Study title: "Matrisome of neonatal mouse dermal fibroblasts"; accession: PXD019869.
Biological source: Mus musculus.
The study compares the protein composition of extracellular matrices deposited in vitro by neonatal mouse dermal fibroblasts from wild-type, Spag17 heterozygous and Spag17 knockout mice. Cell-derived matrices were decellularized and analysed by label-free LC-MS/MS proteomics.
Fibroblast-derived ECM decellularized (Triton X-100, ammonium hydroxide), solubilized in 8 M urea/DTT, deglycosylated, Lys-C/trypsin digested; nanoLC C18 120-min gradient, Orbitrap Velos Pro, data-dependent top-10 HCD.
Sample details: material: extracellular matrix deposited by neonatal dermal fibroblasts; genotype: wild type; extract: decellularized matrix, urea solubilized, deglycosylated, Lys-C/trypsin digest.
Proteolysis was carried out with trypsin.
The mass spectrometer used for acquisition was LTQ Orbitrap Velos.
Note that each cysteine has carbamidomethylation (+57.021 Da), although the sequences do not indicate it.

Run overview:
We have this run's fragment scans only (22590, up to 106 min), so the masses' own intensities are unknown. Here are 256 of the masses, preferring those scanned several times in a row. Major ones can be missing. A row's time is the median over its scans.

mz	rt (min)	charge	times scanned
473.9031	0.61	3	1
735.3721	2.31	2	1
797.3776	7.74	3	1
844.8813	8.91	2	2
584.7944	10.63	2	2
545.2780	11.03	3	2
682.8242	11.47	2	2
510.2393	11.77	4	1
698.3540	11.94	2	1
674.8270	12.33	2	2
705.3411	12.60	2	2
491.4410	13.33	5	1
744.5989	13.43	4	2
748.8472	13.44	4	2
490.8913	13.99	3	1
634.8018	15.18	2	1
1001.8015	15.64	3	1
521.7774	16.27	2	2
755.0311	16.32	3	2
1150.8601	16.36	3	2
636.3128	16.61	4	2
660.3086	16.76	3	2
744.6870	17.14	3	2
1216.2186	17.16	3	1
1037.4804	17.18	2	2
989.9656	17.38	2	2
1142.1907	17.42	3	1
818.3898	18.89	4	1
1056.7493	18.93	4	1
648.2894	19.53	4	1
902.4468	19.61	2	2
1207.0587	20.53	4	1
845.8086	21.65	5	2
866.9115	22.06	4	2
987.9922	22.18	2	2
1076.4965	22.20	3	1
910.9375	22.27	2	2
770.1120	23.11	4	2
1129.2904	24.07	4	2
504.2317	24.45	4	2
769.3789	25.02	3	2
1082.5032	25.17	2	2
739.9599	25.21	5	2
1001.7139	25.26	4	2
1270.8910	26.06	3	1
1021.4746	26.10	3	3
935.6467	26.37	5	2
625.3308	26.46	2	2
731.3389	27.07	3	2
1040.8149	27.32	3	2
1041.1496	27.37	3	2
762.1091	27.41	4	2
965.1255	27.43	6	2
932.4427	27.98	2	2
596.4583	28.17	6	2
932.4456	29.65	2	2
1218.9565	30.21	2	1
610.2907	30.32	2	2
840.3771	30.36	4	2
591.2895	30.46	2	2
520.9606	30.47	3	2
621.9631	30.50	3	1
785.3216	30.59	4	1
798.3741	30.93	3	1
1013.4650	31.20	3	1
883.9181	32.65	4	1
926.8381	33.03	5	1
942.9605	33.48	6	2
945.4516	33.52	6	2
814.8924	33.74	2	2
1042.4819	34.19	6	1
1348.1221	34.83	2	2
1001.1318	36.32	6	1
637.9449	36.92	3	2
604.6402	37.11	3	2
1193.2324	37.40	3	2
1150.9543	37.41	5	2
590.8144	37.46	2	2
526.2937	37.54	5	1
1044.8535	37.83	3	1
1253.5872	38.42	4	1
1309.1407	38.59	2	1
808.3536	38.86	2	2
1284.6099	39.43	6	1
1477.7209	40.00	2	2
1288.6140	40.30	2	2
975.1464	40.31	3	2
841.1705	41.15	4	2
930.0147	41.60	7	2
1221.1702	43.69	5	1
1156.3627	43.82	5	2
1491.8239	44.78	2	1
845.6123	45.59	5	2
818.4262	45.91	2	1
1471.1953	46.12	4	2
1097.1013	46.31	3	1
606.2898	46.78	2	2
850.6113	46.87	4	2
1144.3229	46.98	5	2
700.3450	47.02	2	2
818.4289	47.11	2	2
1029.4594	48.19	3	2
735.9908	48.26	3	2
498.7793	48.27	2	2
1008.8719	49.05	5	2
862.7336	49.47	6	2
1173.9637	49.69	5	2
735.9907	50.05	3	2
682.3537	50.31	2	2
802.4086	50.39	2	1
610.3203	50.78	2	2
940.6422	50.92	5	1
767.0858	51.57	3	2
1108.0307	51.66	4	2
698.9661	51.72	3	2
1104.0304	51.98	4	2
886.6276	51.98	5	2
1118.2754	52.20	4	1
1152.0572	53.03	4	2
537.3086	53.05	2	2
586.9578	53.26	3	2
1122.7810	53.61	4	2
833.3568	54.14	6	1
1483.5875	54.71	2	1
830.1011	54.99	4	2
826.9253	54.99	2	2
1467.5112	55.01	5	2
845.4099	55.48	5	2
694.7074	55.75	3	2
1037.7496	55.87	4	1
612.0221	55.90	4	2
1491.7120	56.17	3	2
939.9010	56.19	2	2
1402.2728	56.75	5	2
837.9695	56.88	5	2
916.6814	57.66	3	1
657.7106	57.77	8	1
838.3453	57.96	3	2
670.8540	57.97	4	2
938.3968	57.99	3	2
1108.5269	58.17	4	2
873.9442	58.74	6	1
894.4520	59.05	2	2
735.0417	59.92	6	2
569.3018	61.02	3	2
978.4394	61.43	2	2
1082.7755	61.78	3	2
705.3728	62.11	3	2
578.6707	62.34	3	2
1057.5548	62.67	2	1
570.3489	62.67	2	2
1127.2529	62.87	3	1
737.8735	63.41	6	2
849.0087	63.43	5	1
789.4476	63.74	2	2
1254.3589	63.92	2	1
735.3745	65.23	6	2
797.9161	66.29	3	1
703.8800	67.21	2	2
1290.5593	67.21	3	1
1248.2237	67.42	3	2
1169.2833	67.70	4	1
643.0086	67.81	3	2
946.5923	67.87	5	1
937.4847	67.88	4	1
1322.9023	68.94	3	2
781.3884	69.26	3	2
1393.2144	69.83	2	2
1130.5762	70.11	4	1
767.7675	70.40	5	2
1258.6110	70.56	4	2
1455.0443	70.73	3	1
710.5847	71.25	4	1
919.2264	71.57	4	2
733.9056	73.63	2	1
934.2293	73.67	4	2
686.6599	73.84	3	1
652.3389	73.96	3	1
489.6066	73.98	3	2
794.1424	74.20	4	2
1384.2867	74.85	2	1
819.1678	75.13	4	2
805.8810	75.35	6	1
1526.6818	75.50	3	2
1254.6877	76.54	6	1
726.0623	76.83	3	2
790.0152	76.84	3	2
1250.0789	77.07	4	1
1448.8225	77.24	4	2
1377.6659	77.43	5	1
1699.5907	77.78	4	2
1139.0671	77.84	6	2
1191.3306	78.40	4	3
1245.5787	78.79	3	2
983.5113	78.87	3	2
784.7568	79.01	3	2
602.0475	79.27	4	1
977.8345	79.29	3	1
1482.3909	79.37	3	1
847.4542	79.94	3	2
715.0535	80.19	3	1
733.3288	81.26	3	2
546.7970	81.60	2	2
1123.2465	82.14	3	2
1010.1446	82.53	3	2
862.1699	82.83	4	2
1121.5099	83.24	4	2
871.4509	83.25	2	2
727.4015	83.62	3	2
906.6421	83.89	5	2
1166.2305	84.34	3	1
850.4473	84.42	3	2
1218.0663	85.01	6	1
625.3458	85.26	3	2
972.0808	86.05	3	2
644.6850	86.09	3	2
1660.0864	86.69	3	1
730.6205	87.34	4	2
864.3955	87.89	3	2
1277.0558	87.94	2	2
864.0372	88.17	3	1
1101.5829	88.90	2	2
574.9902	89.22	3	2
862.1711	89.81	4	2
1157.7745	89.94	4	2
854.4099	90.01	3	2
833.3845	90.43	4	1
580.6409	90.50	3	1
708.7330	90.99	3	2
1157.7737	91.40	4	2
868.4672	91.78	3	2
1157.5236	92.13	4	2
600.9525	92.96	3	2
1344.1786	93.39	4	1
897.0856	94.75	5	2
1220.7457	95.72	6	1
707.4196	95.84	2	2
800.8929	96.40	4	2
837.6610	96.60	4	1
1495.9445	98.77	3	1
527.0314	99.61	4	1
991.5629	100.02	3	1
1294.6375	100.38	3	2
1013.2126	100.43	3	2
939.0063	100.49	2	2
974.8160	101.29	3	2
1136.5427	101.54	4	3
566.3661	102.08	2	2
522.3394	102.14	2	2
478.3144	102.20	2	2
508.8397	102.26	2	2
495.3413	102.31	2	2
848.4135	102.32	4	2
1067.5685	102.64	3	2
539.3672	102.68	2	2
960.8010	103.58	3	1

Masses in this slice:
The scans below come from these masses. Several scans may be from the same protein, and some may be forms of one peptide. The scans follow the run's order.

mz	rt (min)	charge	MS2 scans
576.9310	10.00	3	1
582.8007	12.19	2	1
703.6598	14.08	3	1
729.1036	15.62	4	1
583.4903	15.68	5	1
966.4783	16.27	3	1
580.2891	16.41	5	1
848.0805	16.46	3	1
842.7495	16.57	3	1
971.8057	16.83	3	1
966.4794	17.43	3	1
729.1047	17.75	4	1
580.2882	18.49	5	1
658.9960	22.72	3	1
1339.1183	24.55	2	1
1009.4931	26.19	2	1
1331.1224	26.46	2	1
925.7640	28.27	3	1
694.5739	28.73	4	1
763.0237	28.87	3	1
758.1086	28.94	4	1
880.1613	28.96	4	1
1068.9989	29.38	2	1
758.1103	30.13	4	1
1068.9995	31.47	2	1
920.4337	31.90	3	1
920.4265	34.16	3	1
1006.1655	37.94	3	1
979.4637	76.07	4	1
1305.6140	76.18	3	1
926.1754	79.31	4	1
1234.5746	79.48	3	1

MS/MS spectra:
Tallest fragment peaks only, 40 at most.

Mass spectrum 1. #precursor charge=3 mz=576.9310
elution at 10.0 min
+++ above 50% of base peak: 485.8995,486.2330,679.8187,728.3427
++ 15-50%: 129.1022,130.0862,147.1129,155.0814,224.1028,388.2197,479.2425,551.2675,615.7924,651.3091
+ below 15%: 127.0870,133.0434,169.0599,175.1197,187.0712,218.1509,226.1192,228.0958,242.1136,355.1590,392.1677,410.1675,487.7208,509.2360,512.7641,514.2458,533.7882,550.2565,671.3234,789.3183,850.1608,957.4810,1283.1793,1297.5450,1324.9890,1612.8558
Leading candidate: EGSPGAEGSP[+15.9949]GRDGAP[+15.9949]GAK
P(correct): 0.70
Alternative assignments: -
Annotation: {"y16+++ M+1": 486.2330, "y16+++": 485.8995, "y15++": 679.8187, "y16++": 728.3427, "y12++": 551.2675, "y13++": 615.7924, "y1-H2O": 129.1022, "y14++": 651.3091, "y1": 147.1129, "y4": 388.2197, "y10++": 479.2425, "internal PG": 155.0814, "y1-NH3": 130.0862, "internal GSP-H2O": 224.1028, "y10": 957.4810, "internal PG-CO": 127.0870, "internal PGA": 226.1192, "b5-H2O": 410.1675, "internal PGAE": 355.1590, "internal GSP": 242.1136, "b2-H2O": 169.0599, "y2": 218.1509, "y11-NH3++": 514.2458, "b2": 187.0712}

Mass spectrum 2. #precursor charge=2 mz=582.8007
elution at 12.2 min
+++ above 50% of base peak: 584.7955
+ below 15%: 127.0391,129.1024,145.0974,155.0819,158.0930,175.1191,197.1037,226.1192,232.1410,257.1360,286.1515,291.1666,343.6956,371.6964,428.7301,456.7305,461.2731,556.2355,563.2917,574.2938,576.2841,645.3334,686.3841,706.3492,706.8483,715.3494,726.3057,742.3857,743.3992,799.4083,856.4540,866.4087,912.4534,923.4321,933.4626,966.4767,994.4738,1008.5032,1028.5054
Leading candidate: RGAP[+15.9949]P[+15.9949]RHEGR
P(correct): 0.30
Alternative assignments: ERRGSFEAGR (prob. 0.10)
Annotation (top candidate): {"p-NH3++": 574.2938, "y1": 175.1191, "y2": 232.1410, "b8": 933.4626, "y9": 1008.5032, "y1-NH3": 158.0930, "b2-NH3": 197.1037}

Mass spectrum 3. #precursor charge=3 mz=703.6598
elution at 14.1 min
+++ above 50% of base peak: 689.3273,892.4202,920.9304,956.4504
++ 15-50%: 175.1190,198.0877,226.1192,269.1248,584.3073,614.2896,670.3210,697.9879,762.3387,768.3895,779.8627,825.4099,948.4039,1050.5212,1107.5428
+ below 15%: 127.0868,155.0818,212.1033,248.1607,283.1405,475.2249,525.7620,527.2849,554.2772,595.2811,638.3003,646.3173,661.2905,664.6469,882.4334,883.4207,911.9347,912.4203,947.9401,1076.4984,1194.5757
Leading candidate: [+43.0058]-GPAGPQGPRGDKGETGEQGDR
P(correct): 0.70
Alternative assignments: -
Annotation: {"y18++": 920.9304, "y17++": 892.4202, "y19++": 956.4504, "y20+++": 670.3210, "b2": 198.0877, "b3": 269.1248, "y18+++": 614.2896, "y1": 175.1190, "internal PQ": 226.1192, "y15++": 779.8627, "y7": 762.3387, "p-NH3+++": 697.9879, "y9": 948.4039, "internal GP-CO": 127.0868, "internal GP": 155.0818, "y6": 661.2905, "internal GPQ": 283.1405, "y18-NH3++": 912.4203, "y10": 1076.4984, "y4": 475.2249, "y17-H2O++": 883.4207, "y19-NH3++": 947.9401, "y18-H2O++": 911.9347}

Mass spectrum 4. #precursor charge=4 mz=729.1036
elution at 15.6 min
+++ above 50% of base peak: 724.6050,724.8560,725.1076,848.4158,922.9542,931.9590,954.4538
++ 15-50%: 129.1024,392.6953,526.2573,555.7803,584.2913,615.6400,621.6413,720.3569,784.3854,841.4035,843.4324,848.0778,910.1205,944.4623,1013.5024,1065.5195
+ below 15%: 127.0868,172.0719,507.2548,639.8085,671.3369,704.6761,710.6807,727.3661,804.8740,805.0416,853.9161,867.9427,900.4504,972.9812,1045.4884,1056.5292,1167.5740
Leading candidate: EGGKGPRGETGPAGRP[+15.9949]GEVGPP[+15.9949]GP[+15.9949]P[+15.9949]GPAGEK
P(correct): 0.35
Alternative assignments: -
Annotation: {"p-NH3++++": 724.8560, "p-NH3++++ M+1": 725.1076, "p-H2O++++": 724.6050, "b20++": 931.9590, "y10": 954.4538, "b20-H2O++": 922.9542, "y27+++ M+1": 848.4158, "b6": 526.2573, "y1-H2O": 129.1024, "y8": 784.3854, "b23++": 1065.5195, "y27+++": 848.0778, "y9": 841.4035, "y8++": 392.6953, "b20+++": 621.6413, "y20++": 944.4623, "y21++": 972.9812, "b23+++": 710.6807, "b18++": 853.9161, "y7": 671.3369}

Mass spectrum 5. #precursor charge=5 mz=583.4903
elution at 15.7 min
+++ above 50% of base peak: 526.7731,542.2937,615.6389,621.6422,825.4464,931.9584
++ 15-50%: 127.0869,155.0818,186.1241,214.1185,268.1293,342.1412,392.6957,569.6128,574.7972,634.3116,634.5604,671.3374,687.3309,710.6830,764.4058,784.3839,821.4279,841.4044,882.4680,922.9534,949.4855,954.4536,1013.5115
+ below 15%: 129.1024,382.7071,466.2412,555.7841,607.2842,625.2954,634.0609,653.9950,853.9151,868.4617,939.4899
Leading candidate: EGGKGPRGETGPAGRP[+15.9949]GEVGPP[+15.9949]GPP[+15.9949]GP[+15.9949]AGEK
P(correct): 0.20
Alternative assignments: EGGKGPRGETGPAGRP[+15.9949]GEVGPP[+15.9949]GP[+15.9949]P[+15.9949]GPAGEK (prob. 0.10)
Annotation (top candidate): {"b20+++": 621.6422, "b20++": 931.9584, "y8++": 392.6957, "y7": 687.3309, "y10": 954.4536, "b23+++": 710.6830, "b18+++": 569.6128, "y8": 784.3839, "b20-H2O++": 922.9534, "internal GPP[+15.9949]": 268.1293, "y9": 841.4044, "b18++": 853.9151, "b21+++": 653.9950, "y1-H2O": 129.1024}

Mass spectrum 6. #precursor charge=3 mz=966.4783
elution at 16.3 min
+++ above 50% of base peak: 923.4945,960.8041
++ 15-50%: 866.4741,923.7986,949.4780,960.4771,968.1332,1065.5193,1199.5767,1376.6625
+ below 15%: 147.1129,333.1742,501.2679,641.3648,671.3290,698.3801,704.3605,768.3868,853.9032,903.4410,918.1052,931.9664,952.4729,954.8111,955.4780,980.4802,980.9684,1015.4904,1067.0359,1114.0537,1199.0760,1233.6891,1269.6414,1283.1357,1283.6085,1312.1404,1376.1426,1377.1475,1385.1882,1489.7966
Leading candidate: EGGKGPRGETGPAGRP[+15.9949]GEVGPP[+15.9949]GPP[+15.9949]GPAGEK
P(correct): 0.35
Alternative assignments: -
Annotation: {"p-NH3+++": 960.8041, "b23++": 1065.5193, "b26++ M+1": 1199.5767, "p-H2O+++": 960.4771, "b26++": 1199.0760, "b18++": 853.9032, "y8": 768.3868, "y3": 333.1742, "b24++": 1114.0537, "y5": 501.2679, "b30++": 1376.1426, "b15++": 704.3605, "y1": 147.1129, "b20++": 931.9664, "b19++": 903.4410, "b28++": 1283.1357, "b21++": 980.4802, "y7": 671.3290, "y22++": 1015.4904}

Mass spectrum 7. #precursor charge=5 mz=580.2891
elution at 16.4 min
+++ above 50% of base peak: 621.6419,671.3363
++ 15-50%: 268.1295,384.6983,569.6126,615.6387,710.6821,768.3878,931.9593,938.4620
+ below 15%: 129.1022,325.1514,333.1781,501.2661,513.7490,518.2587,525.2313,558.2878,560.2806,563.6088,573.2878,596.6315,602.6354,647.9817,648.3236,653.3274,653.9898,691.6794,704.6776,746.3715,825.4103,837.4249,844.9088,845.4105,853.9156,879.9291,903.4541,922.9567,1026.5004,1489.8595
Leading candidate: EGGKGPRGETGPAGRP[+15.9949]GEVGPP[+15.9949]GPP[+15.9949]GPAGEK
P(correct): 0.35
Alternative assignments: EGGKGPRGETGP[+15.9949]AGRPGEVGPP[+15.9949]GPP[+15.9949]GPAGEK (prob. 0.05)
Annotation (top candidate): {"b20+++": 621.6419, "y7": 671.3363, "b20++": 931.9593, "y8++": 384.6983, "y10": 938.4620, "b23+++": 710.6821, "y8": 768.3878, "internal GPP[+15.9949]": 268.1295, "b18+++": 569.6126, "y9": 825.4103, "b20-H2O++": 922.9567, "b18++": 853.9156, "y6": 558.2878, "b19+++": 602.6354, "y5": 501.2661, "b21+++": 653.9898, "y11++": 518.2587, "b18-H2O++ M+1": 845.4105, "b18-H2O++": 844.9088, "internal P[+15.9949]GPAGE": 525.2313, "b19++": 903.4541, "y1-H2O": 129.1022, "internal GPP[+15.9949]G": 325.1514, "y7-H2O": 653.3274, "b22+++": 691.6794, "b11++": 513.7490, "y3": 333.1781, "b11": 1026.5004}

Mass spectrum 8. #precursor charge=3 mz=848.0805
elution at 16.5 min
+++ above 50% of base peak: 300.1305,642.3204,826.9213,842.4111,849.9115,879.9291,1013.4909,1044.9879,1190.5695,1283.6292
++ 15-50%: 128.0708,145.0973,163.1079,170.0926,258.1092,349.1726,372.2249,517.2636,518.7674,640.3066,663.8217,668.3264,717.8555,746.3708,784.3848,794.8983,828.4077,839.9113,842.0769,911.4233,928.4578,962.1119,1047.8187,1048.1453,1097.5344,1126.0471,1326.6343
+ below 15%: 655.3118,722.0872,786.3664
Leading candidate: no reliable match

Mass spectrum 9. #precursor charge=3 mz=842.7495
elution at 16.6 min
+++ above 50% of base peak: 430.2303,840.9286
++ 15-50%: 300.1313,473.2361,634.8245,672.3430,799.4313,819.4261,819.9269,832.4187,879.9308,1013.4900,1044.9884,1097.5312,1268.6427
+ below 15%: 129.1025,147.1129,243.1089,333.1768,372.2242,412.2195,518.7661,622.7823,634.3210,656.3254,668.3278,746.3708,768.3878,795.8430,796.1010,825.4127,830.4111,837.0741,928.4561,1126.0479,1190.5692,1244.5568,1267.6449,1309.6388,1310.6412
Leading candidate: GPRGETGPAGRP[+15.9949]GEVGPP[+15.9949]GPP[+15.9949]GPAGEK
P(correct): 0.35
Alternative assignments: -
Annotation: {"b19++": 879.9308, "b22++": 1013.4900, "b24++": 1097.5312, "b26++": 1190.5692, "b16++": 746.3708, "p-NH3+++": 837.0741, "y9": 825.4127, "y1-H2O": 129.1025, "y1": 147.1129, "y3": 333.1768, "b20++": 928.4561, "y8": 768.3878, "b11++": 518.7661, "b14++": 668.3278, "b25++": 1126.0479}

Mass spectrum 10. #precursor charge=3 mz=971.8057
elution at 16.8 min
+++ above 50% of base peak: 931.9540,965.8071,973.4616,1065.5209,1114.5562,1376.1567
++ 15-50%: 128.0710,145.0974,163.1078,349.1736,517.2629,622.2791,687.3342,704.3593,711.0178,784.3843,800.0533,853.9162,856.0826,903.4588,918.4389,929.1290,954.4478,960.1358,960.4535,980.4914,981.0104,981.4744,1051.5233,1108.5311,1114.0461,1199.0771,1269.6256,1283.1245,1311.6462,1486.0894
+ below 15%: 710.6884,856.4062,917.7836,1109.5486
Leading candidate: unassigned

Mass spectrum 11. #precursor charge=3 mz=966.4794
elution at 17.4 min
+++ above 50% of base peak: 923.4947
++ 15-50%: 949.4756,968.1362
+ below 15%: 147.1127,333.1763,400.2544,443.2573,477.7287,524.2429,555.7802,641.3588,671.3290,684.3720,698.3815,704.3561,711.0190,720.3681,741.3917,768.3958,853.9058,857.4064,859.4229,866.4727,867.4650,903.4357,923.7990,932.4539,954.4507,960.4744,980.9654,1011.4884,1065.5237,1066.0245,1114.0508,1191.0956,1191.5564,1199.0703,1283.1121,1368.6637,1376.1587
Leading candidate: EGGKGPRGETGPAGRP[+15.9949]GEVGPP[+15.9949]GPP[+15.9949]GPAGEK
P(correct): 0.35
Alternative assignments: -
Annotation: {"b23++ M+1": 1066.0245, "p-H2O+++": 960.4744, "b23++": 1065.5237, "b26++": 1199.0703, "b30++": 1376.1587, "y8": 768.3958, "b19++": 903.4357, "y3": 333.1763, "b28++": 1283.1121, "y1": 147.1127, "b15++": 704.3561, "b24++": 1114.0508, "y7": 671.3290, "b18++": 853.9058}

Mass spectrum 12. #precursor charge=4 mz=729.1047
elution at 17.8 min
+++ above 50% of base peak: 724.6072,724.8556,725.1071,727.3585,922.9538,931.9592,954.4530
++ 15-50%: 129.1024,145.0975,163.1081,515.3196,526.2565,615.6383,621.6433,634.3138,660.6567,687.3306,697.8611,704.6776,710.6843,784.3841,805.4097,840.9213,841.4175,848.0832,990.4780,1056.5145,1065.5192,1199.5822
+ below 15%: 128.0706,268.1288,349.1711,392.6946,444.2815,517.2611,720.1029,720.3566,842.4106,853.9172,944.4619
Leading candidate: no reliable match

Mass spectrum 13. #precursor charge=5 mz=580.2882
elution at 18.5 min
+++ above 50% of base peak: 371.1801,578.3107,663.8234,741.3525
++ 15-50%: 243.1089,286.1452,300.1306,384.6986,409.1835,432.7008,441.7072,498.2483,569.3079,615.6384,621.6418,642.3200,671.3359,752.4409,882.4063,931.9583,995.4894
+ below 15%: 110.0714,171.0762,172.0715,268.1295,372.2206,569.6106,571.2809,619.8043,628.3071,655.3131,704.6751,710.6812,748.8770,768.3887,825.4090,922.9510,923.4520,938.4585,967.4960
Leading candidate: EGGKGPRGETGPAGRP[+15.9949]GEVGPP[+15.9949]GPP[+15.9949]GPAGEK
P(correct): 0.30
Alternative assignments: -
Annotation: {"b20+++": 621.6418, "y7": 671.3359, "b20++": 931.9583, "y8++": 384.6986, "b23+++": 710.6812, "y10": 938.4585, "y8": 768.3887, "internal GPP[+15.9949]": 268.1295, "b20-H2O++ M+1": 923.4520, "b18+++": 569.6106, "b20-H2O++": 922.9510, "y9": 825.4090}

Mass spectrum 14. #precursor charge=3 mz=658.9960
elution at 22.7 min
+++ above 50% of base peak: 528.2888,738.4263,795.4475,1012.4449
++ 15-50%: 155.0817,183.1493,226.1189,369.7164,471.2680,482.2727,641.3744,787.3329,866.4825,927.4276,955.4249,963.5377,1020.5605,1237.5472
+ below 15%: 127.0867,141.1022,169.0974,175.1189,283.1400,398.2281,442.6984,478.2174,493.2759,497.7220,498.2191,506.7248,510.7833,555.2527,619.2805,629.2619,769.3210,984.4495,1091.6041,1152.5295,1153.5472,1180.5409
Leading candidate: NGDRGETGPAGPAGPIGPAGAR
P(correct): 0.99
Alternative assignments: -
Annotation: {"y8": 738.4263, "b11": 1012.4449, "y9": 795.4475, "y6": 528.2888, "y11": 963.5377, "b8": 787.3329, "b10": 955.4249, "y10": 866.4825, "y5": 471.2680, "y11++": 482.2727, "internal GPA": 226.1189, "internal GP": 155.0817, "y8++": 369.7164, "a10": 927.4276, "y12": 1020.5605, "b14": 1237.5472, "y7": 641.3744, "internal PA": 169.0974, "internal GP-CO": 127.0867, "b11++": 506.7248, "y12++": 510.7833, "a11": 984.4495, "b9++": 442.6984, "internal PA-CO": 141.1022, "b13": 1180.5409, "b12++": 555.2527, "internal GPAG": 283.1400, "b6": 629.2619, "y9++": 398.2281, "y13": 1091.6041, "b10++": 478.2174, "y1": 175.1189, "internal PAGPIG": 493.2759, "b11-H2O++ M+1": 498.2191, "b11-H2O++": 497.7220, "b8-H2O": 769.3210, "b14++": 619.2805}

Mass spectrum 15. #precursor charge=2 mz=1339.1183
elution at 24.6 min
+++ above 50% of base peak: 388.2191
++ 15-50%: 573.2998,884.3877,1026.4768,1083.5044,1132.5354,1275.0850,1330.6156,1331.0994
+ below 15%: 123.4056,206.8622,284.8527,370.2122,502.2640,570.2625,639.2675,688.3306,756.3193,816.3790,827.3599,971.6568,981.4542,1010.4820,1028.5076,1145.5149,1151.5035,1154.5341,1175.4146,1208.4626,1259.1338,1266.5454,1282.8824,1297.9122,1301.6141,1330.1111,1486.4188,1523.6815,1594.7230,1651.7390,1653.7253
Leading candidate: GAP[+15.9949]GDRGEAGPP[+15.9949]GPAGFAGPP[+15.9949]GADGQP[+15.9949]GAK
P(correct): 0.70
Alternative assignments: -
Annotation: {"y4": 388.2191, "y6": 573.2998, "y11": 1026.4768, "y28++": 1275.0850, "b10": 884.3877, "p-NH3++": 1330.6156, "y12": 1083.5044, "y25++": 1132.5354, "b19": 1651.7390, "b9": 827.3599, "b18": 1594.7230, "b8": 756.3193, "b17": 1523.6815, "p-H2O++": 1330.1111, "y13": 1154.5341, "b11": 981.4542, "b13": 1151.5035, "b26++": 1145.5149, "y9": 816.3790, "y7": 688.3306, "b6": 570.2625, "y14": 1301.6141}

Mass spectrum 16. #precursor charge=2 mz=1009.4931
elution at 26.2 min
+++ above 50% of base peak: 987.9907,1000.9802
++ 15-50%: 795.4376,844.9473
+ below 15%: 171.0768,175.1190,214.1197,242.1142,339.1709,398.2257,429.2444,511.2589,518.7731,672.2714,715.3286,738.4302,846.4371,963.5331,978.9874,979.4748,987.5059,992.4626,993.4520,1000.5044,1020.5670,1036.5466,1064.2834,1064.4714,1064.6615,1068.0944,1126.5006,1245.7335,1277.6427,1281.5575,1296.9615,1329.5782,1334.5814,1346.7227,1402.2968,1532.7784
Leading candidate: [+43.0058]-NGDRGETGPAGPAGPIGPAGAR
P(correct): 0.40
Alternative assignments: -
Annotation: {"p-NH3++": 1000.9802, "y19++": 844.9473, "y9": 795.4376, "y1": 175.1190, "y11": 963.5331, "y16": 1346.7227, "y12": 1020.5670, "b6": 672.2714, "y6-NH3": 511.2589, "p-H2O++": 1000.5044, "y18": 1532.7784, "y8": 738.4302}

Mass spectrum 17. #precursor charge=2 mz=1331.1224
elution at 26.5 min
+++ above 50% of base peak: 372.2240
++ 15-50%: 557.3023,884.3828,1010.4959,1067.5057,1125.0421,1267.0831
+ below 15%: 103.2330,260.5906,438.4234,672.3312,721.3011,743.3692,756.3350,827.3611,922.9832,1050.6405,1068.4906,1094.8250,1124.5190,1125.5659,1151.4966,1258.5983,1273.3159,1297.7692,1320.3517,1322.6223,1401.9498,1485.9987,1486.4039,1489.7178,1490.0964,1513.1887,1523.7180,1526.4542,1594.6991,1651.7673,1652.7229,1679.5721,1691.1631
Leading candidate: GAP[+15.9949]GDRGEAGPP[+15.9949]GPAGFAGPP[+15.9949]GADGQPGAK
P(correct): 0.35
Alternative assignments: -
Annotation: {"y4": 372.2240, "y6": 557.3023, "b10": 884.3828, "y12": 1067.5057, "y11": 1010.4959, "y28++": 1267.0831, "p-NH3++": 1322.6223, "b19": 1651.7673, "b8": 756.3350, "b9": 827.3611, "y25++": 1124.5190, "b13": 1151.4966, "b18": 1594.6991, "y28-NH3++": 1258.5983, "y7": 672.3312, "y8": 743.3692}

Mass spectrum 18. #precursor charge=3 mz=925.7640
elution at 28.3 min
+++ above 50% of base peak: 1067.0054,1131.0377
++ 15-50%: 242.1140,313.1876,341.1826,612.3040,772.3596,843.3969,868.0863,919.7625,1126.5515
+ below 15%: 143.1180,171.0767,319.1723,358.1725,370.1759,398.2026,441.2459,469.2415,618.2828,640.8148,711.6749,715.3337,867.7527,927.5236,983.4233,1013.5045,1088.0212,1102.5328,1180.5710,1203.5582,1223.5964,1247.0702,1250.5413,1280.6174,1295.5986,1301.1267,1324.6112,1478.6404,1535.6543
Leading candidate: QGPSGSSGERGPP[+15.9949]GPMGPP[+15.9949]GLAGPP[+15.9949]GESGR
P(correct): 0.35
Alternative assignments: -
Annotation: {"p-H2O+++": 919.7625, "y13++": 612.3040, "y8": 772.3596, "y12": 1126.5515, "internal GPS": 242.1140, "y9": 843.3969, "y13": 1223.5964, "y7": 715.3337, "y28++": 1295.5986, "y14": 1280.6174, "b17-NH3": 1535.6543, "y26++": 1203.5582, "b4": 370.1759, "b14-NH3": 1250.5413, "y11": 1013.5045, "y27++": 1247.0702, "y14++": 640.8148, "internal P[+15.9949]G": 171.0767, "b11-NH3": 983.4233, "y7++": 358.1725, "b16-NH3": 1478.6404, "y6": 618.2828, "y3": 319.1723, "y23++": 1088.0212}

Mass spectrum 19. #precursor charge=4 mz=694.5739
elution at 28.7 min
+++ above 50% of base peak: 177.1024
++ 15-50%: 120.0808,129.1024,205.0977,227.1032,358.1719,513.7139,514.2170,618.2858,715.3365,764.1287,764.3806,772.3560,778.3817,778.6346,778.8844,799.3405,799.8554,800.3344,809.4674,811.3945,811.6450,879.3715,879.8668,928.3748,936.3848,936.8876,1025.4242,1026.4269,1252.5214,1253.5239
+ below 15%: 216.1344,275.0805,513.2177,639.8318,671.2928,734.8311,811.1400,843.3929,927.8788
Leading candidate: not identified

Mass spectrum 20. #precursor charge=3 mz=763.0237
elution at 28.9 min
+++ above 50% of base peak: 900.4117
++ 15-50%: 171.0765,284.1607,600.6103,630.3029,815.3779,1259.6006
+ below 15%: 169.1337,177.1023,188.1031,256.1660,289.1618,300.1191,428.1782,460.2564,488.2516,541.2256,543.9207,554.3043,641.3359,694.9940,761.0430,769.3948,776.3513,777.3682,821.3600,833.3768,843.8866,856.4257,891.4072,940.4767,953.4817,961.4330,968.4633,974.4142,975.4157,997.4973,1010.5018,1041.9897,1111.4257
Leading candidate: GFP[+15.9949]GLP[+15.9949]GPSGEP[+15.9949]GKQGPSGSSGER
P(correct): 0.40
Alternative assignments: -
Annotation: {"y19++": 900.4117, "internal P[+15.9949]G": 171.0765, "y13": 1259.6006, "y13++": 630.3029, "internal P[+15.9949]GL": 284.1607, "y17++": 815.3779, "y9": 833.3768, "internal P[+15.9949]GPSGE": 541.2256, "a5": 460.2564, "y18++": 843.8866, "a2": 177.1023, "y22+++": 694.9940, "y22++": 1041.9897, "y10": 961.4330, "b5": 488.2516, "y19-H2O++": 891.4072, "y8": 776.3513, "internal GEP[+15.9949]": 300.1191}

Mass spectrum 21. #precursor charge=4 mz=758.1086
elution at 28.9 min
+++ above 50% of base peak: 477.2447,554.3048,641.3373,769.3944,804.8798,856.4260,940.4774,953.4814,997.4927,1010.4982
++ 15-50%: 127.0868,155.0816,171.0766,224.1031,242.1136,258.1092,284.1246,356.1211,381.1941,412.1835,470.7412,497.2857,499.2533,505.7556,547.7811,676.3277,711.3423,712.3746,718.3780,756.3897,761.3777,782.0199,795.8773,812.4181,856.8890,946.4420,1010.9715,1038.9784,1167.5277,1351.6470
Leading candidate: GHRGFSGLQGPP[+15.9949]GSP[+15.9949]GSPGEQGPSGASGPAGPR
P(correct): 0.70
Alternative assignments: -
Annotation: {"y7": 641.3373, "y11": 953.4814, "y9": 769.3944, "y12": 1010.4982, "b9": 940.4774, "b10": 997.4927, "y10": 856.4260, "y6": 554.3048, "y11++": 477.2447, "b17++": 804.8798, "internal PGEQ": 412.1835, "b10++": 499.2533, "y8": 712.3746, "b14++": 676.3277, "internal PGE": 284.1246, "y5": 497.2857, "b20++": 946.4420, "internal GP": 155.0816, "b8": 812.4181, "b17-H2O++": 795.8773, "b22++": 1038.9784, "internal GP-CO": 127.0868, "b14": 1351.6470, "b9++": 470.7412, "internal GSP": 242.1136, "internal GSP-H2O": 224.1031, "y16++": 711.3423, "y12++": 505.7556, "internal P[+15.9949]G": 171.0766, "internal EQ": 258.1092, "b11++": 547.7811}

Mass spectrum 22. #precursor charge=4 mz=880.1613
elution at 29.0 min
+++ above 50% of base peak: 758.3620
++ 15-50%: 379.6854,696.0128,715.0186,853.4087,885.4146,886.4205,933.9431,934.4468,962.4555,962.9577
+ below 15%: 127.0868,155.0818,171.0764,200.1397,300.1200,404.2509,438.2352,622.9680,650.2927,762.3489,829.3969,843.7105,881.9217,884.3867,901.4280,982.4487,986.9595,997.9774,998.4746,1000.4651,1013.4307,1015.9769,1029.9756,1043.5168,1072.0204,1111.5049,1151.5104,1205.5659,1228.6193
Leading candidate: GAP[+15.9949]GDRGEAGPP[+15.9949]GPAGFAGPP[+15.9949]GADGQPGAKGEP[+15.9949]GDTGVK
P(correct): 0.15
Alternative assignments: GAP[+15.9949]GDRGEAGPP[+15.9949]GPAGFAGPP[+15.9949]GADGQP[+15.9949]GAKGEPGDTGVK (prob. 0.15)
Annotation (top candidate): {"y20++ M+1": 934.4468, "y21++ M+1": 962.9577, "y20++": 933.9431, "y19++": 885.4146, "y21++": 962.4555, "y20+++": 622.9680, "y22++ M+1": 998.4746, "b10": 884.3867, "b34+++": 1000.4651, "y13": 1228.6193, "b13": 1151.5104, "internal GEP[+15.9949]": 300.1200, "y4": 404.2509, "y22++": 997.9774, "b17++": 762.3489}

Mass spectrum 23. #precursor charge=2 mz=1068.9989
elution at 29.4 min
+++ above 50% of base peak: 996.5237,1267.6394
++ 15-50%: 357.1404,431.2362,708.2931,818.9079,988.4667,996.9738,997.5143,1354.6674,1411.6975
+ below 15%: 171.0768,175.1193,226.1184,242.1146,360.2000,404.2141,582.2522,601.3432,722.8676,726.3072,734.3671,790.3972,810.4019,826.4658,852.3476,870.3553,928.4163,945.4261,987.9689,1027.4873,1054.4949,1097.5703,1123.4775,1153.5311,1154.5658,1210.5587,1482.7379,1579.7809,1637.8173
Leading candidate: GSP[+15.9949]GADGPAGSP[+15.9949]GTP[+15.9949]GPQGIAGQR
P(correct): 0.75
Alternative assignments: -
Annotation: {"y13": 1267.6394, "y10": 996.5237, "y22++": 996.9738, "internal P[+15.9949]GAD": 357.1404, "y15": 1411.6975, "y4": 431.2362, "y14": 1354.6674, "y18++": 818.9079, "y22-NH3++": 988.4667, "b9-H2O": 708.2931, "y3": 360.2000, "internal P[+15.9949]GA": 242.1146, "b11-H2O": 852.3476, "y6": 601.3432, "internal P[+15.9949]G": 171.0768, "b9": 726.3072, "b11": 870.3553, "y22-H2O++": 987.9689, "internal PQ": 226.1184, "y17": 1579.7809, "y1": 175.1193, "y11": 1097.5703, "y17++": 790.3972, "b14-H2O": 1123.4775, "y18-NH3++": 810.4019, "y16": 1482.7379}

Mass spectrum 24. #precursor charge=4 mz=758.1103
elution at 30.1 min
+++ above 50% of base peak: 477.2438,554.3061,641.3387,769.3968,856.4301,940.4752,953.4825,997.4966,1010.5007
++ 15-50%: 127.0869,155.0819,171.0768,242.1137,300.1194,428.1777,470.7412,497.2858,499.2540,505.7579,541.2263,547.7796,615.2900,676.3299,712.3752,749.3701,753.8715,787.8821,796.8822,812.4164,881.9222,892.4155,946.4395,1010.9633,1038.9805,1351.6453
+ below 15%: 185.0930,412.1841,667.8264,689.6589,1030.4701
Leading candidate: GHRGFSGLQGPP[+15.9949]GSPGSP[+15.9949]GEQGPSGASGPAGPR
P(correct): 0.70
Alternative assignments: -
Annotation: {"y7": 641.3387, "y11": 953.4825, "y9": 769.3968, "y12": 1010.5007, "y10": 856.4301, "b10": 997.4966, "b9": 940.4752, "y6": 554.3061, "y11++": 477.2438, "y8": 712.3752, "b14++": 676.3299, "b17++": 796.8822, "b20++": 946.4395, "internal P[+15.9949]G": 171.0768, "internal P[+15.9949]GE": 300.1194, "b17-H2O++": 787.8821, "b22++": 1038.9805, "internal GSP": 242.1137, "b8": 812.4164, "internal GP": 155.0819, "y5": 497.2858, "b14": 1351.6453, "internal P[+15.9949]GEQ": 428.1777, "b9++": 470.7412, "b10++": 499.2540, "internal GP-CO": 127.0869, "internal PGSP[+15.9949]GE": 541.2263, "y12++": 505.7579, "b11++": 547.7796, "b19++": 881.9222, "internal SP": 185.0930, "internal EQGP": 412.1841, "b22-NH3++": 1030.4701}

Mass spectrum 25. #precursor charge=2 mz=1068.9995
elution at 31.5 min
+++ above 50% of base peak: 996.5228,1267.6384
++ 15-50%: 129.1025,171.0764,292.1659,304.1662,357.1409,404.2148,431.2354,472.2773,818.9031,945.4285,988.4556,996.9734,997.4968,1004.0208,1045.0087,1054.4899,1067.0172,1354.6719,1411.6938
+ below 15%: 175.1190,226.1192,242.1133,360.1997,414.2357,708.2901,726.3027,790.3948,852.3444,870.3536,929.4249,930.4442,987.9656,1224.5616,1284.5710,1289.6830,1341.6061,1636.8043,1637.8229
Leading candidate: GSP[+15.9949]GADGPAGSP[+15.9949]GTP[+15.9949]GPQGIAGQR
P(correct): 0.35
Alternative assignments: -
Annotation: {"y13": 1267.6384, "y10": 996.5228, "y22++": 996.9734, "internal P[+15.9949]GAD": 357.1409, "y15": 1411.6938, "y4": 431.2354, "y14": 1354.6719, "y22-NH3++": 988.4556, "internal P[+15.9949]G": 171.0764, "y18++": 818.9031, "internal P[+15.9949]GA": 242.1133, "b9-H2O": 708.2901, "b9": 726.3027, "b11-H2O": 852.3444, "y17++": 790.3948, "internal PQ": 226.1192, "y3": 360.1997, "b11": 870.3536, "y22-H2O++": 987.9656, "y1": 175.1190, "y18": 1636.8043}

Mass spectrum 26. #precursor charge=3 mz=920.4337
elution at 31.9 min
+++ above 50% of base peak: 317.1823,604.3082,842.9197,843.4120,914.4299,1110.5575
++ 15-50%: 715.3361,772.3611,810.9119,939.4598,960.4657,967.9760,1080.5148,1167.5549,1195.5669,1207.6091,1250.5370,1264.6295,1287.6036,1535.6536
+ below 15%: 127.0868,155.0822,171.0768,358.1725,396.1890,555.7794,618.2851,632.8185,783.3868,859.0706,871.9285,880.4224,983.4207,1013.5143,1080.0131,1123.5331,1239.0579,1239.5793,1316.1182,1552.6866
Leading candidate: QGPSGSSGERGPP[+15.9949]GPMGPPGLAGPP[+15.9949]GESGR
P(correct): 0.65
Alternative assignments: -
Annotation: {"p-H2O+++": 914.4299, "y13++": 604.3082, "y12": 1110.5575, "y8": 772.3611, "y28++": 1287.6036, "y13": 1207.6091, "y7": 715.3361, "y14": 1264.6295, "b17-NH3": 1535.6536, "y23++ M+1": 1080.5148, "y26++": 1195.5669, "y10-NH3": 939.4598, "b14-NH3": 1250.5370, "y24++": 1123.5331, "y6": 618.2851, "y11": 1013.5143, "b17": 1552.6866, "internal GP-CO": 127.0868, "b11-NH3": 983.4207, "internal GP": 155.0822, "y7++": 358.1725, "y14++": 632.8185, "y23++": 1080.0131, "y19++": 880.4224, "internal P[+15.9949]G": 171.0768, "y29++": 1316.1182, "y12++": 555.7794}

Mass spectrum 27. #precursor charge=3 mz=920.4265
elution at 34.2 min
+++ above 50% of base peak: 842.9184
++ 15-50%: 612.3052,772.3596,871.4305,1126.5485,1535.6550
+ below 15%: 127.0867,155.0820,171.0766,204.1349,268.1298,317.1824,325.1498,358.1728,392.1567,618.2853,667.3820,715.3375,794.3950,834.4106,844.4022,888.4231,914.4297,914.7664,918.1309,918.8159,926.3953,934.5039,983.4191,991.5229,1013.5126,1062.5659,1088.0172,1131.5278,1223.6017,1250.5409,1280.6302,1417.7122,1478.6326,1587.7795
Leading candidate: QGPSGSSGERGPPGPMGPP[+15.9949]GLAGPP[+15.9949]GESGR
P(correct): 0.40
Alternative assignments: -
Annotation: {"y13++": 612.3052, "y8": 772.3596, "y12": 1126.5485, "y7": 715.3375, "p-H2O+++ M+1": 914.7664, "y13": 1223.6017, "y7++": 358.1728, "b11-NH3": 983.4191, "y14": 1280.6302, "internal GPP[+15.9949]": 268.1298, "y6": 618.2853, "b10-NH3": 926.3953, "internal GPP[+15.9949]G": 325.1498, "p-H2O+++": 914.4297}

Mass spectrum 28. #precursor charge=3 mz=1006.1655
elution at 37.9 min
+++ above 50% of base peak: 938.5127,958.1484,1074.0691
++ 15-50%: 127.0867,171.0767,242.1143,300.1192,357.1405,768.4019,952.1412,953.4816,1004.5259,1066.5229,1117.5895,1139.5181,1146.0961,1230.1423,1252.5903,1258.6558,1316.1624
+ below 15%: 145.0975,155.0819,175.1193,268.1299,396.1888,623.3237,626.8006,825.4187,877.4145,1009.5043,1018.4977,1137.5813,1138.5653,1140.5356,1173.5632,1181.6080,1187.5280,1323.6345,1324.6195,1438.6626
Leading candidate: GSP[+15.9949]GADGPAGSP[+15.9949]GTP[+15.9949]GPQGIAGQRGVVGLP[+15.9949]GQR
P(correct): 0.30
Alternative assignments: -
Annotation: {"y22++": 1074.0691, "y31+++": 958.1484, "y19++": 938.5127, "y24++": 1146.0961, "y27++": 1258.6558, "y26++": 1230.1423, "y23++": 1117.5895, "y28++": 1316.1624, "internal P[+15.9949]GAD": 357.1405, "internal P[+15.9949]GA": 242.1143, "y24-NH3++": 1137.5813, "internal P[+15.9949]GPQ": 396.1888, "internal P[+15.9949]GP": 268.1299, "y1": 175.1193, "y25++": 1181.6080}

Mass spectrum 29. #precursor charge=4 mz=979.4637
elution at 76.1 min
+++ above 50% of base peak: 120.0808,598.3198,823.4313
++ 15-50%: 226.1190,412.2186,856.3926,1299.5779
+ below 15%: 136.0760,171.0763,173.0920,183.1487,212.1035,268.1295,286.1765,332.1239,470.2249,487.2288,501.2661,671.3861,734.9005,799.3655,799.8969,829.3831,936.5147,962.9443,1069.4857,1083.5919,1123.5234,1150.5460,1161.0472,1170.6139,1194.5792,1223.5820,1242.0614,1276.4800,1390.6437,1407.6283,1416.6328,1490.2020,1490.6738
Leading candidate: GRTGDSGPAGPP[+15.9949]GPP[+15.9949]GPP[+15.9949]GPP[+15.9949]GPPSGGYDFSFLPQPPQEK
P(correct): 0.35
Alternative assignments: -
Annotation: {"y5": 598.3198, "y7": 823.4313, "imm. F": 120.0808, "b10": 856.3926, "internal PQ": 226.1190, "y7++": 412.2186, "b29++": 1299.5779, "b9": 799.3655, "b13": 1123.5234, "b31-H2O++": 1407.6283, "imm. Y": 136.0760, "b22++": 962.9443, "y8": 936.5147, "internal P[+15.9949]G": 171.0763, "b28++": 1242.0614, "b16": 1390.6437, "y4": 501.2661, "y9": 1083.5919, "b5": 487.2288, "y10": 1170.6139, "b19++": 829.3831, "b31++": 1416.6328, "internal GPP[+15.9949]": 268.1295}

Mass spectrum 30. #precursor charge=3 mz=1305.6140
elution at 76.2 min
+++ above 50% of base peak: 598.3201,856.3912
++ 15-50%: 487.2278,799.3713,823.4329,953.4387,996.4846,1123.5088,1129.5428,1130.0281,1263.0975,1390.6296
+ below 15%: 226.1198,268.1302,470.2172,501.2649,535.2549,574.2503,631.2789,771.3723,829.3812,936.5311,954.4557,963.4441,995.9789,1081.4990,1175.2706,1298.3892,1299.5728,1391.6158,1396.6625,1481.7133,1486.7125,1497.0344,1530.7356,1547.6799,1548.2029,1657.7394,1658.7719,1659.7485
Leading candidate: GRTGDSGPAGPP[+15.9949]GPP[+15.9949]GP[+15.9949]PGP[+15.9949]PGPPSGGYDFSFLPQPPQEK
P(correct): 0.10
Alternative assignments: GRTGDSGPAGPP[+15.9949]GP[+15.9949]PGP[+15.9949]PGPP[+15.9949]GPPSGGYDFSFLPQPPQEK (prob. 0.10); GRTGDSGPAGPP[+15.9949]GP[+15.9949]PGPP[+15.9949]GP[+15.9949]PGPPSGGYDFSFLPQPPQEK (prob. 0.10)
Annotation (top candidate): {"y5": 598.3201, "b10": 856.3912, "y7": 823.4329, "b13": 1123.5088, "y21++": 1129.5428, "b9": 799.3713, "b16": 1390.6296, "y24++": 1263.0975, "b11": 953.4387, "b5": 487.2278, "y18++ M+1": 996.4846, "b19++": 829.3812, "b7": 631.2789, "y4": 501.2649, "y8": 936.5311, "b19": 1657.7394, "internal GPP[+15.9949]": 268.1302, "b29++": 1299.5728, "internal PQ": 226.1198, "y27++": 1396.6625, "a9": 771.3723, "y29++": 1481.7133, "y18++": 995.9789, "b6": 574.2503}

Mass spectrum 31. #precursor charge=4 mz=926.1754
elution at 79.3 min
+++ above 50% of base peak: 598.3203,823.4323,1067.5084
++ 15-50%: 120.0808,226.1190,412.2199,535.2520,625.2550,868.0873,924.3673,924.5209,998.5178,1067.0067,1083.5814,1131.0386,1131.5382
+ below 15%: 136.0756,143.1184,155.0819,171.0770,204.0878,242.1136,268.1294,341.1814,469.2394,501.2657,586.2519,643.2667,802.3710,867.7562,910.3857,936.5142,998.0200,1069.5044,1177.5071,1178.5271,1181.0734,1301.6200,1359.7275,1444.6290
Leading candidate: TGDSGPAGPP[+15.9949]GPP[+15.9949]GPP[+15.9949]GP[+15.9949]PGPPSGGYDFSFLPQPPQEK
P(correct): 0.15
Alternative assignments: TGDSGPAGP[+15.9949]PGPP[+15.9949]GPP[+15.9949]GPP[+15.9949]GPPSGGYDFSFLPQPPQEK (prob. 0.15)
Annotation (top candidate): {"y5": 598.3203, "y7": 823.4323, "imm. F": 120.0808, "internal GPA": 226.1190, "y7++": 412.2199, "y9": 1083.5814, "internal PP[+15.9949]GPP[+15.9949]G": 535.2520, "b8-H2O": 625.2550, "b14": 1177.5071, "internal SGP": 242.1136, "imm. Y": 136.0756, "b11": 910.3857, "internal GPP[+15.9949]": 268.1294, "b17": 1444.6290, "b8": 643.2667, "y8": 936.5142, "y4": 501.2657, "b7": 586.2519}

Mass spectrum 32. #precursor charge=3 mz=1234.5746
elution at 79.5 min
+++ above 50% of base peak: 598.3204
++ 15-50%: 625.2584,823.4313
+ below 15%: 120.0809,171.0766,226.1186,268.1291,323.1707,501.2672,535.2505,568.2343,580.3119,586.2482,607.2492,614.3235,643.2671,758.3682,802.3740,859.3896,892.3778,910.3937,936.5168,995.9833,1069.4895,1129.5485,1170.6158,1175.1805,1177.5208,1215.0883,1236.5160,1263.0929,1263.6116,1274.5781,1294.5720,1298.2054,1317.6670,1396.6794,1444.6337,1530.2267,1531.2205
Leading candidate: TGDSGPAGPP[+15.9949]GPP[+15.9949]GPP[+15.9949]GPP[+15.9949]GPPSGGYDFSFLPQPPQEK
P(correct): 0.35
Alternative assignments: -
Annotation: {"y5": 598.3204, "y7": 823.4313, "b8-H2O": 625.2584, "internal PP[+15.9949]GPP[+15.9949]G": 535.2505, "y18++": 995.9833, "internal PQ": 226.1186, "b14": 1177.5208, "y8": 936.5168, "imm. F": 120.0809, "y21++": 1129.5485, "b11": 910.3937, "b17": 1444.6337, "b8": 643.2671, "b7-H2O": 568.2343, "internal GPP[+15.9949]": 268.1291, "b7": 586.2482, "internal P[+15.9949]G": 171.0766, "y4": 501.2672, "y5-H2O": 580.3119, "y24++": 1263.0929, "y30++": 1530.2267, "b11-H2O": 892.3778, "y27++": 1396.6794, "y10": 1170.6158, "b15": 1274.5781, "internal PQP": 323.1707}

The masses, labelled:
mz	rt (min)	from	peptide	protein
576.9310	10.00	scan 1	EGSPGAEGSP[+15.9949]GRDGAP[+15.9949]GAK (uncertain)	Col1a1, if the peptide is right
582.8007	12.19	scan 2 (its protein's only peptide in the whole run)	RGAP[+15.9949]P[+15.9949]RHEGR (only a guess)	Wdr33, if the peptide is right (rests on one peptide)
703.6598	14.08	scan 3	[+43.0058]-GPAGPQGPRGDKGETGEQGDR (uncertain)	Col1a1, if the peptide is right
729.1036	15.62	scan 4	EGGKGPRGETGPAGRP[+15.9949]GEVGPP[+15.9949]GP[+15.9949]P[+15.9949]GPAGEK (only a guess)	Col1a1, if the peptide is right
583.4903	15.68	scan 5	EGGKGPRGETGPAGRP[+15.9949]GEVGPP[+15.9949]GPP[+15.9949]GP[+15.9949]AGEK (only a guess)	Col1a1, if the peptide is right
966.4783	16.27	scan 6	EGGKGPRGETGPAGRP[+15.9949]GEVGPP[+15.9949]GPP[+15.9949]GPAGEK (only a guess)	Col1a1, if the peptide is right
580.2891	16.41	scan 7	EGGKGPRGETGPAGRP[+15.9949]GEVGPP[+15.9949]GPP[+15.9949]GPAGEK (only a guess)	Col1a1, if the peptide is right
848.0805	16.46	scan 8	unknown	-
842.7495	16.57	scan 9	GPRGETGPAGRP[+15.9949]GEVGPP[+15.9949]GPP[+15.9949]GPAGEK (only a guess)	Col1a1, if the peptide is right
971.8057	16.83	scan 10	unknown	-
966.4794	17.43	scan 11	EGGKGPRGETGPAGRP[+15.9949]GEVGPP[+15.9949]GPP[+15.9949]GPAGEK (only a guess)	Col1a1, if the peptide is right
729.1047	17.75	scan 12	unknown	-
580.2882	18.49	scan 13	EGGKGPRGETGPAGRP[+15.9949]GEVGPP[+15.9949]GPP[+15.9949]GPAGEK (only a guess)	Col1a1, if the peptide is right
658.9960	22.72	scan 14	NGDRGETGPAGPAGPIGPAGAR	Col1a1
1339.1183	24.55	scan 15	GAP[+15.9949]GDRGEAGPP[+15.9949]GPAGFAGPP[+15.9949]GADGQP[+15.9949]GAK (uncertain)	Col1a1, if the peptide is right
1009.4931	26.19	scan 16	[+43.0058]-NGDRGETGPAGPAGPIGPAGAR (only a guess)	Col1a1, if the peptide is right
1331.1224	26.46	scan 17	GAP[+15.9949]GDRGEAGPP[+15.9949]GPAGFAGPP[+15.9949]GADGQPGAK (only a guess)	Col1a1, if the peptide is right
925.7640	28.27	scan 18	QGPSGSSGERGPP[+15.9949]GPMGPP[+15.9949]GLAGPP[+15.9949]GESGR (only a guess)	Col1a1, if the peptide is right
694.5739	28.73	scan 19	unknown	-
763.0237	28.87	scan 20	GFP[+15.9949]GLP[+15.9949]GPSGEP[+15.9949]GKQGPSGSSGER (only a guess)	Col1a1, if the peptide is right
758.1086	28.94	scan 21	GHRGFSGLQGPP[+15.9949]GSP[+15.9949]GSPGEQGPSGASGPAGPR (uncertain)	Col1a1, if the peptide is right
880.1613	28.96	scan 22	GAP[+15.9949]GDRGEAGPP[+15.9949]GPAGFAGPP[+15.9949]GADGQPGAKGEP[+15.9949]GDTGVK (only a guess)	Col1a1, if the peptide is right
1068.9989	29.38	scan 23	GSP[+15.9949]GADGPAGSP[+15.9949]GTP[+15.9949]GPQGIAGQR (uncertain)	Col1a1, if the peptide is right
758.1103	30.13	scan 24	GHRGFSGLQGPP[+15.9949]GSPGSP[+15.9949]GEQGPSGASGPAGPR (uncertain)	Col1a1, if the peptide is right
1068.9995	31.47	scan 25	GSP[+15.9949]GADGPAGSP[+15.9949]GTP[+15.9949]GPQGIAGQR (only a guess)	Col1a1, if the peptide is right
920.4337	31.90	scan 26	QGPSGSSGERGPP[+15.9949]GPMGPPGLAGPP[+15.9949]GESGR (uncertain)	Col1a1, if the peptide is right
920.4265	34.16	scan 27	QGPSGSSGERGPPGPMGPP[+15.9949]GLAGPP[+15.9949]GESGR (only a guess)	Col1a1, if the peptide is right
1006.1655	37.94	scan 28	GSP[+15.9949]GADGPAGSP[+15.9949]GTP[+15.9949]GPQGIAGQRGVVGLP[+15.9949]GQR (only a guess)	Col1a1, if the peptide is right
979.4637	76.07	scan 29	GRTGDSGPAGPP[+15.9949]GPP[+15.9949]GPP[+15.9949]GPP[+15.9949]GPPSGGYDFSFLPQPPQEK (only a guess)	Col1a1, if the peptide is right
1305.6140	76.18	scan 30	GRTGDSGPAGPP[+15.9949]GPP[+15.9949]GP[+15.9949]PGP[+15.9949]PGPPSGGYDFSFLPQPPQEK (only a guess)	Col1a1, if the peptide is right
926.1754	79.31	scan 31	TGDSGPAGPP[+15.9949]GPP[+15.9949]GPP[+15.9949]GP[+15.9949]PGPPSGGYDFSFLPQPPQEK (only a guess)	Col1a1, if the peptide is right
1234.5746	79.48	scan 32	TGDSGPAGPP[+15.9949]GPP[+15.9949]GPP[+15.9949]GPP[+15.9949]GPPSGGYDFSFLPQPPQEK (only a guess)	Col1a1, if the peptide is right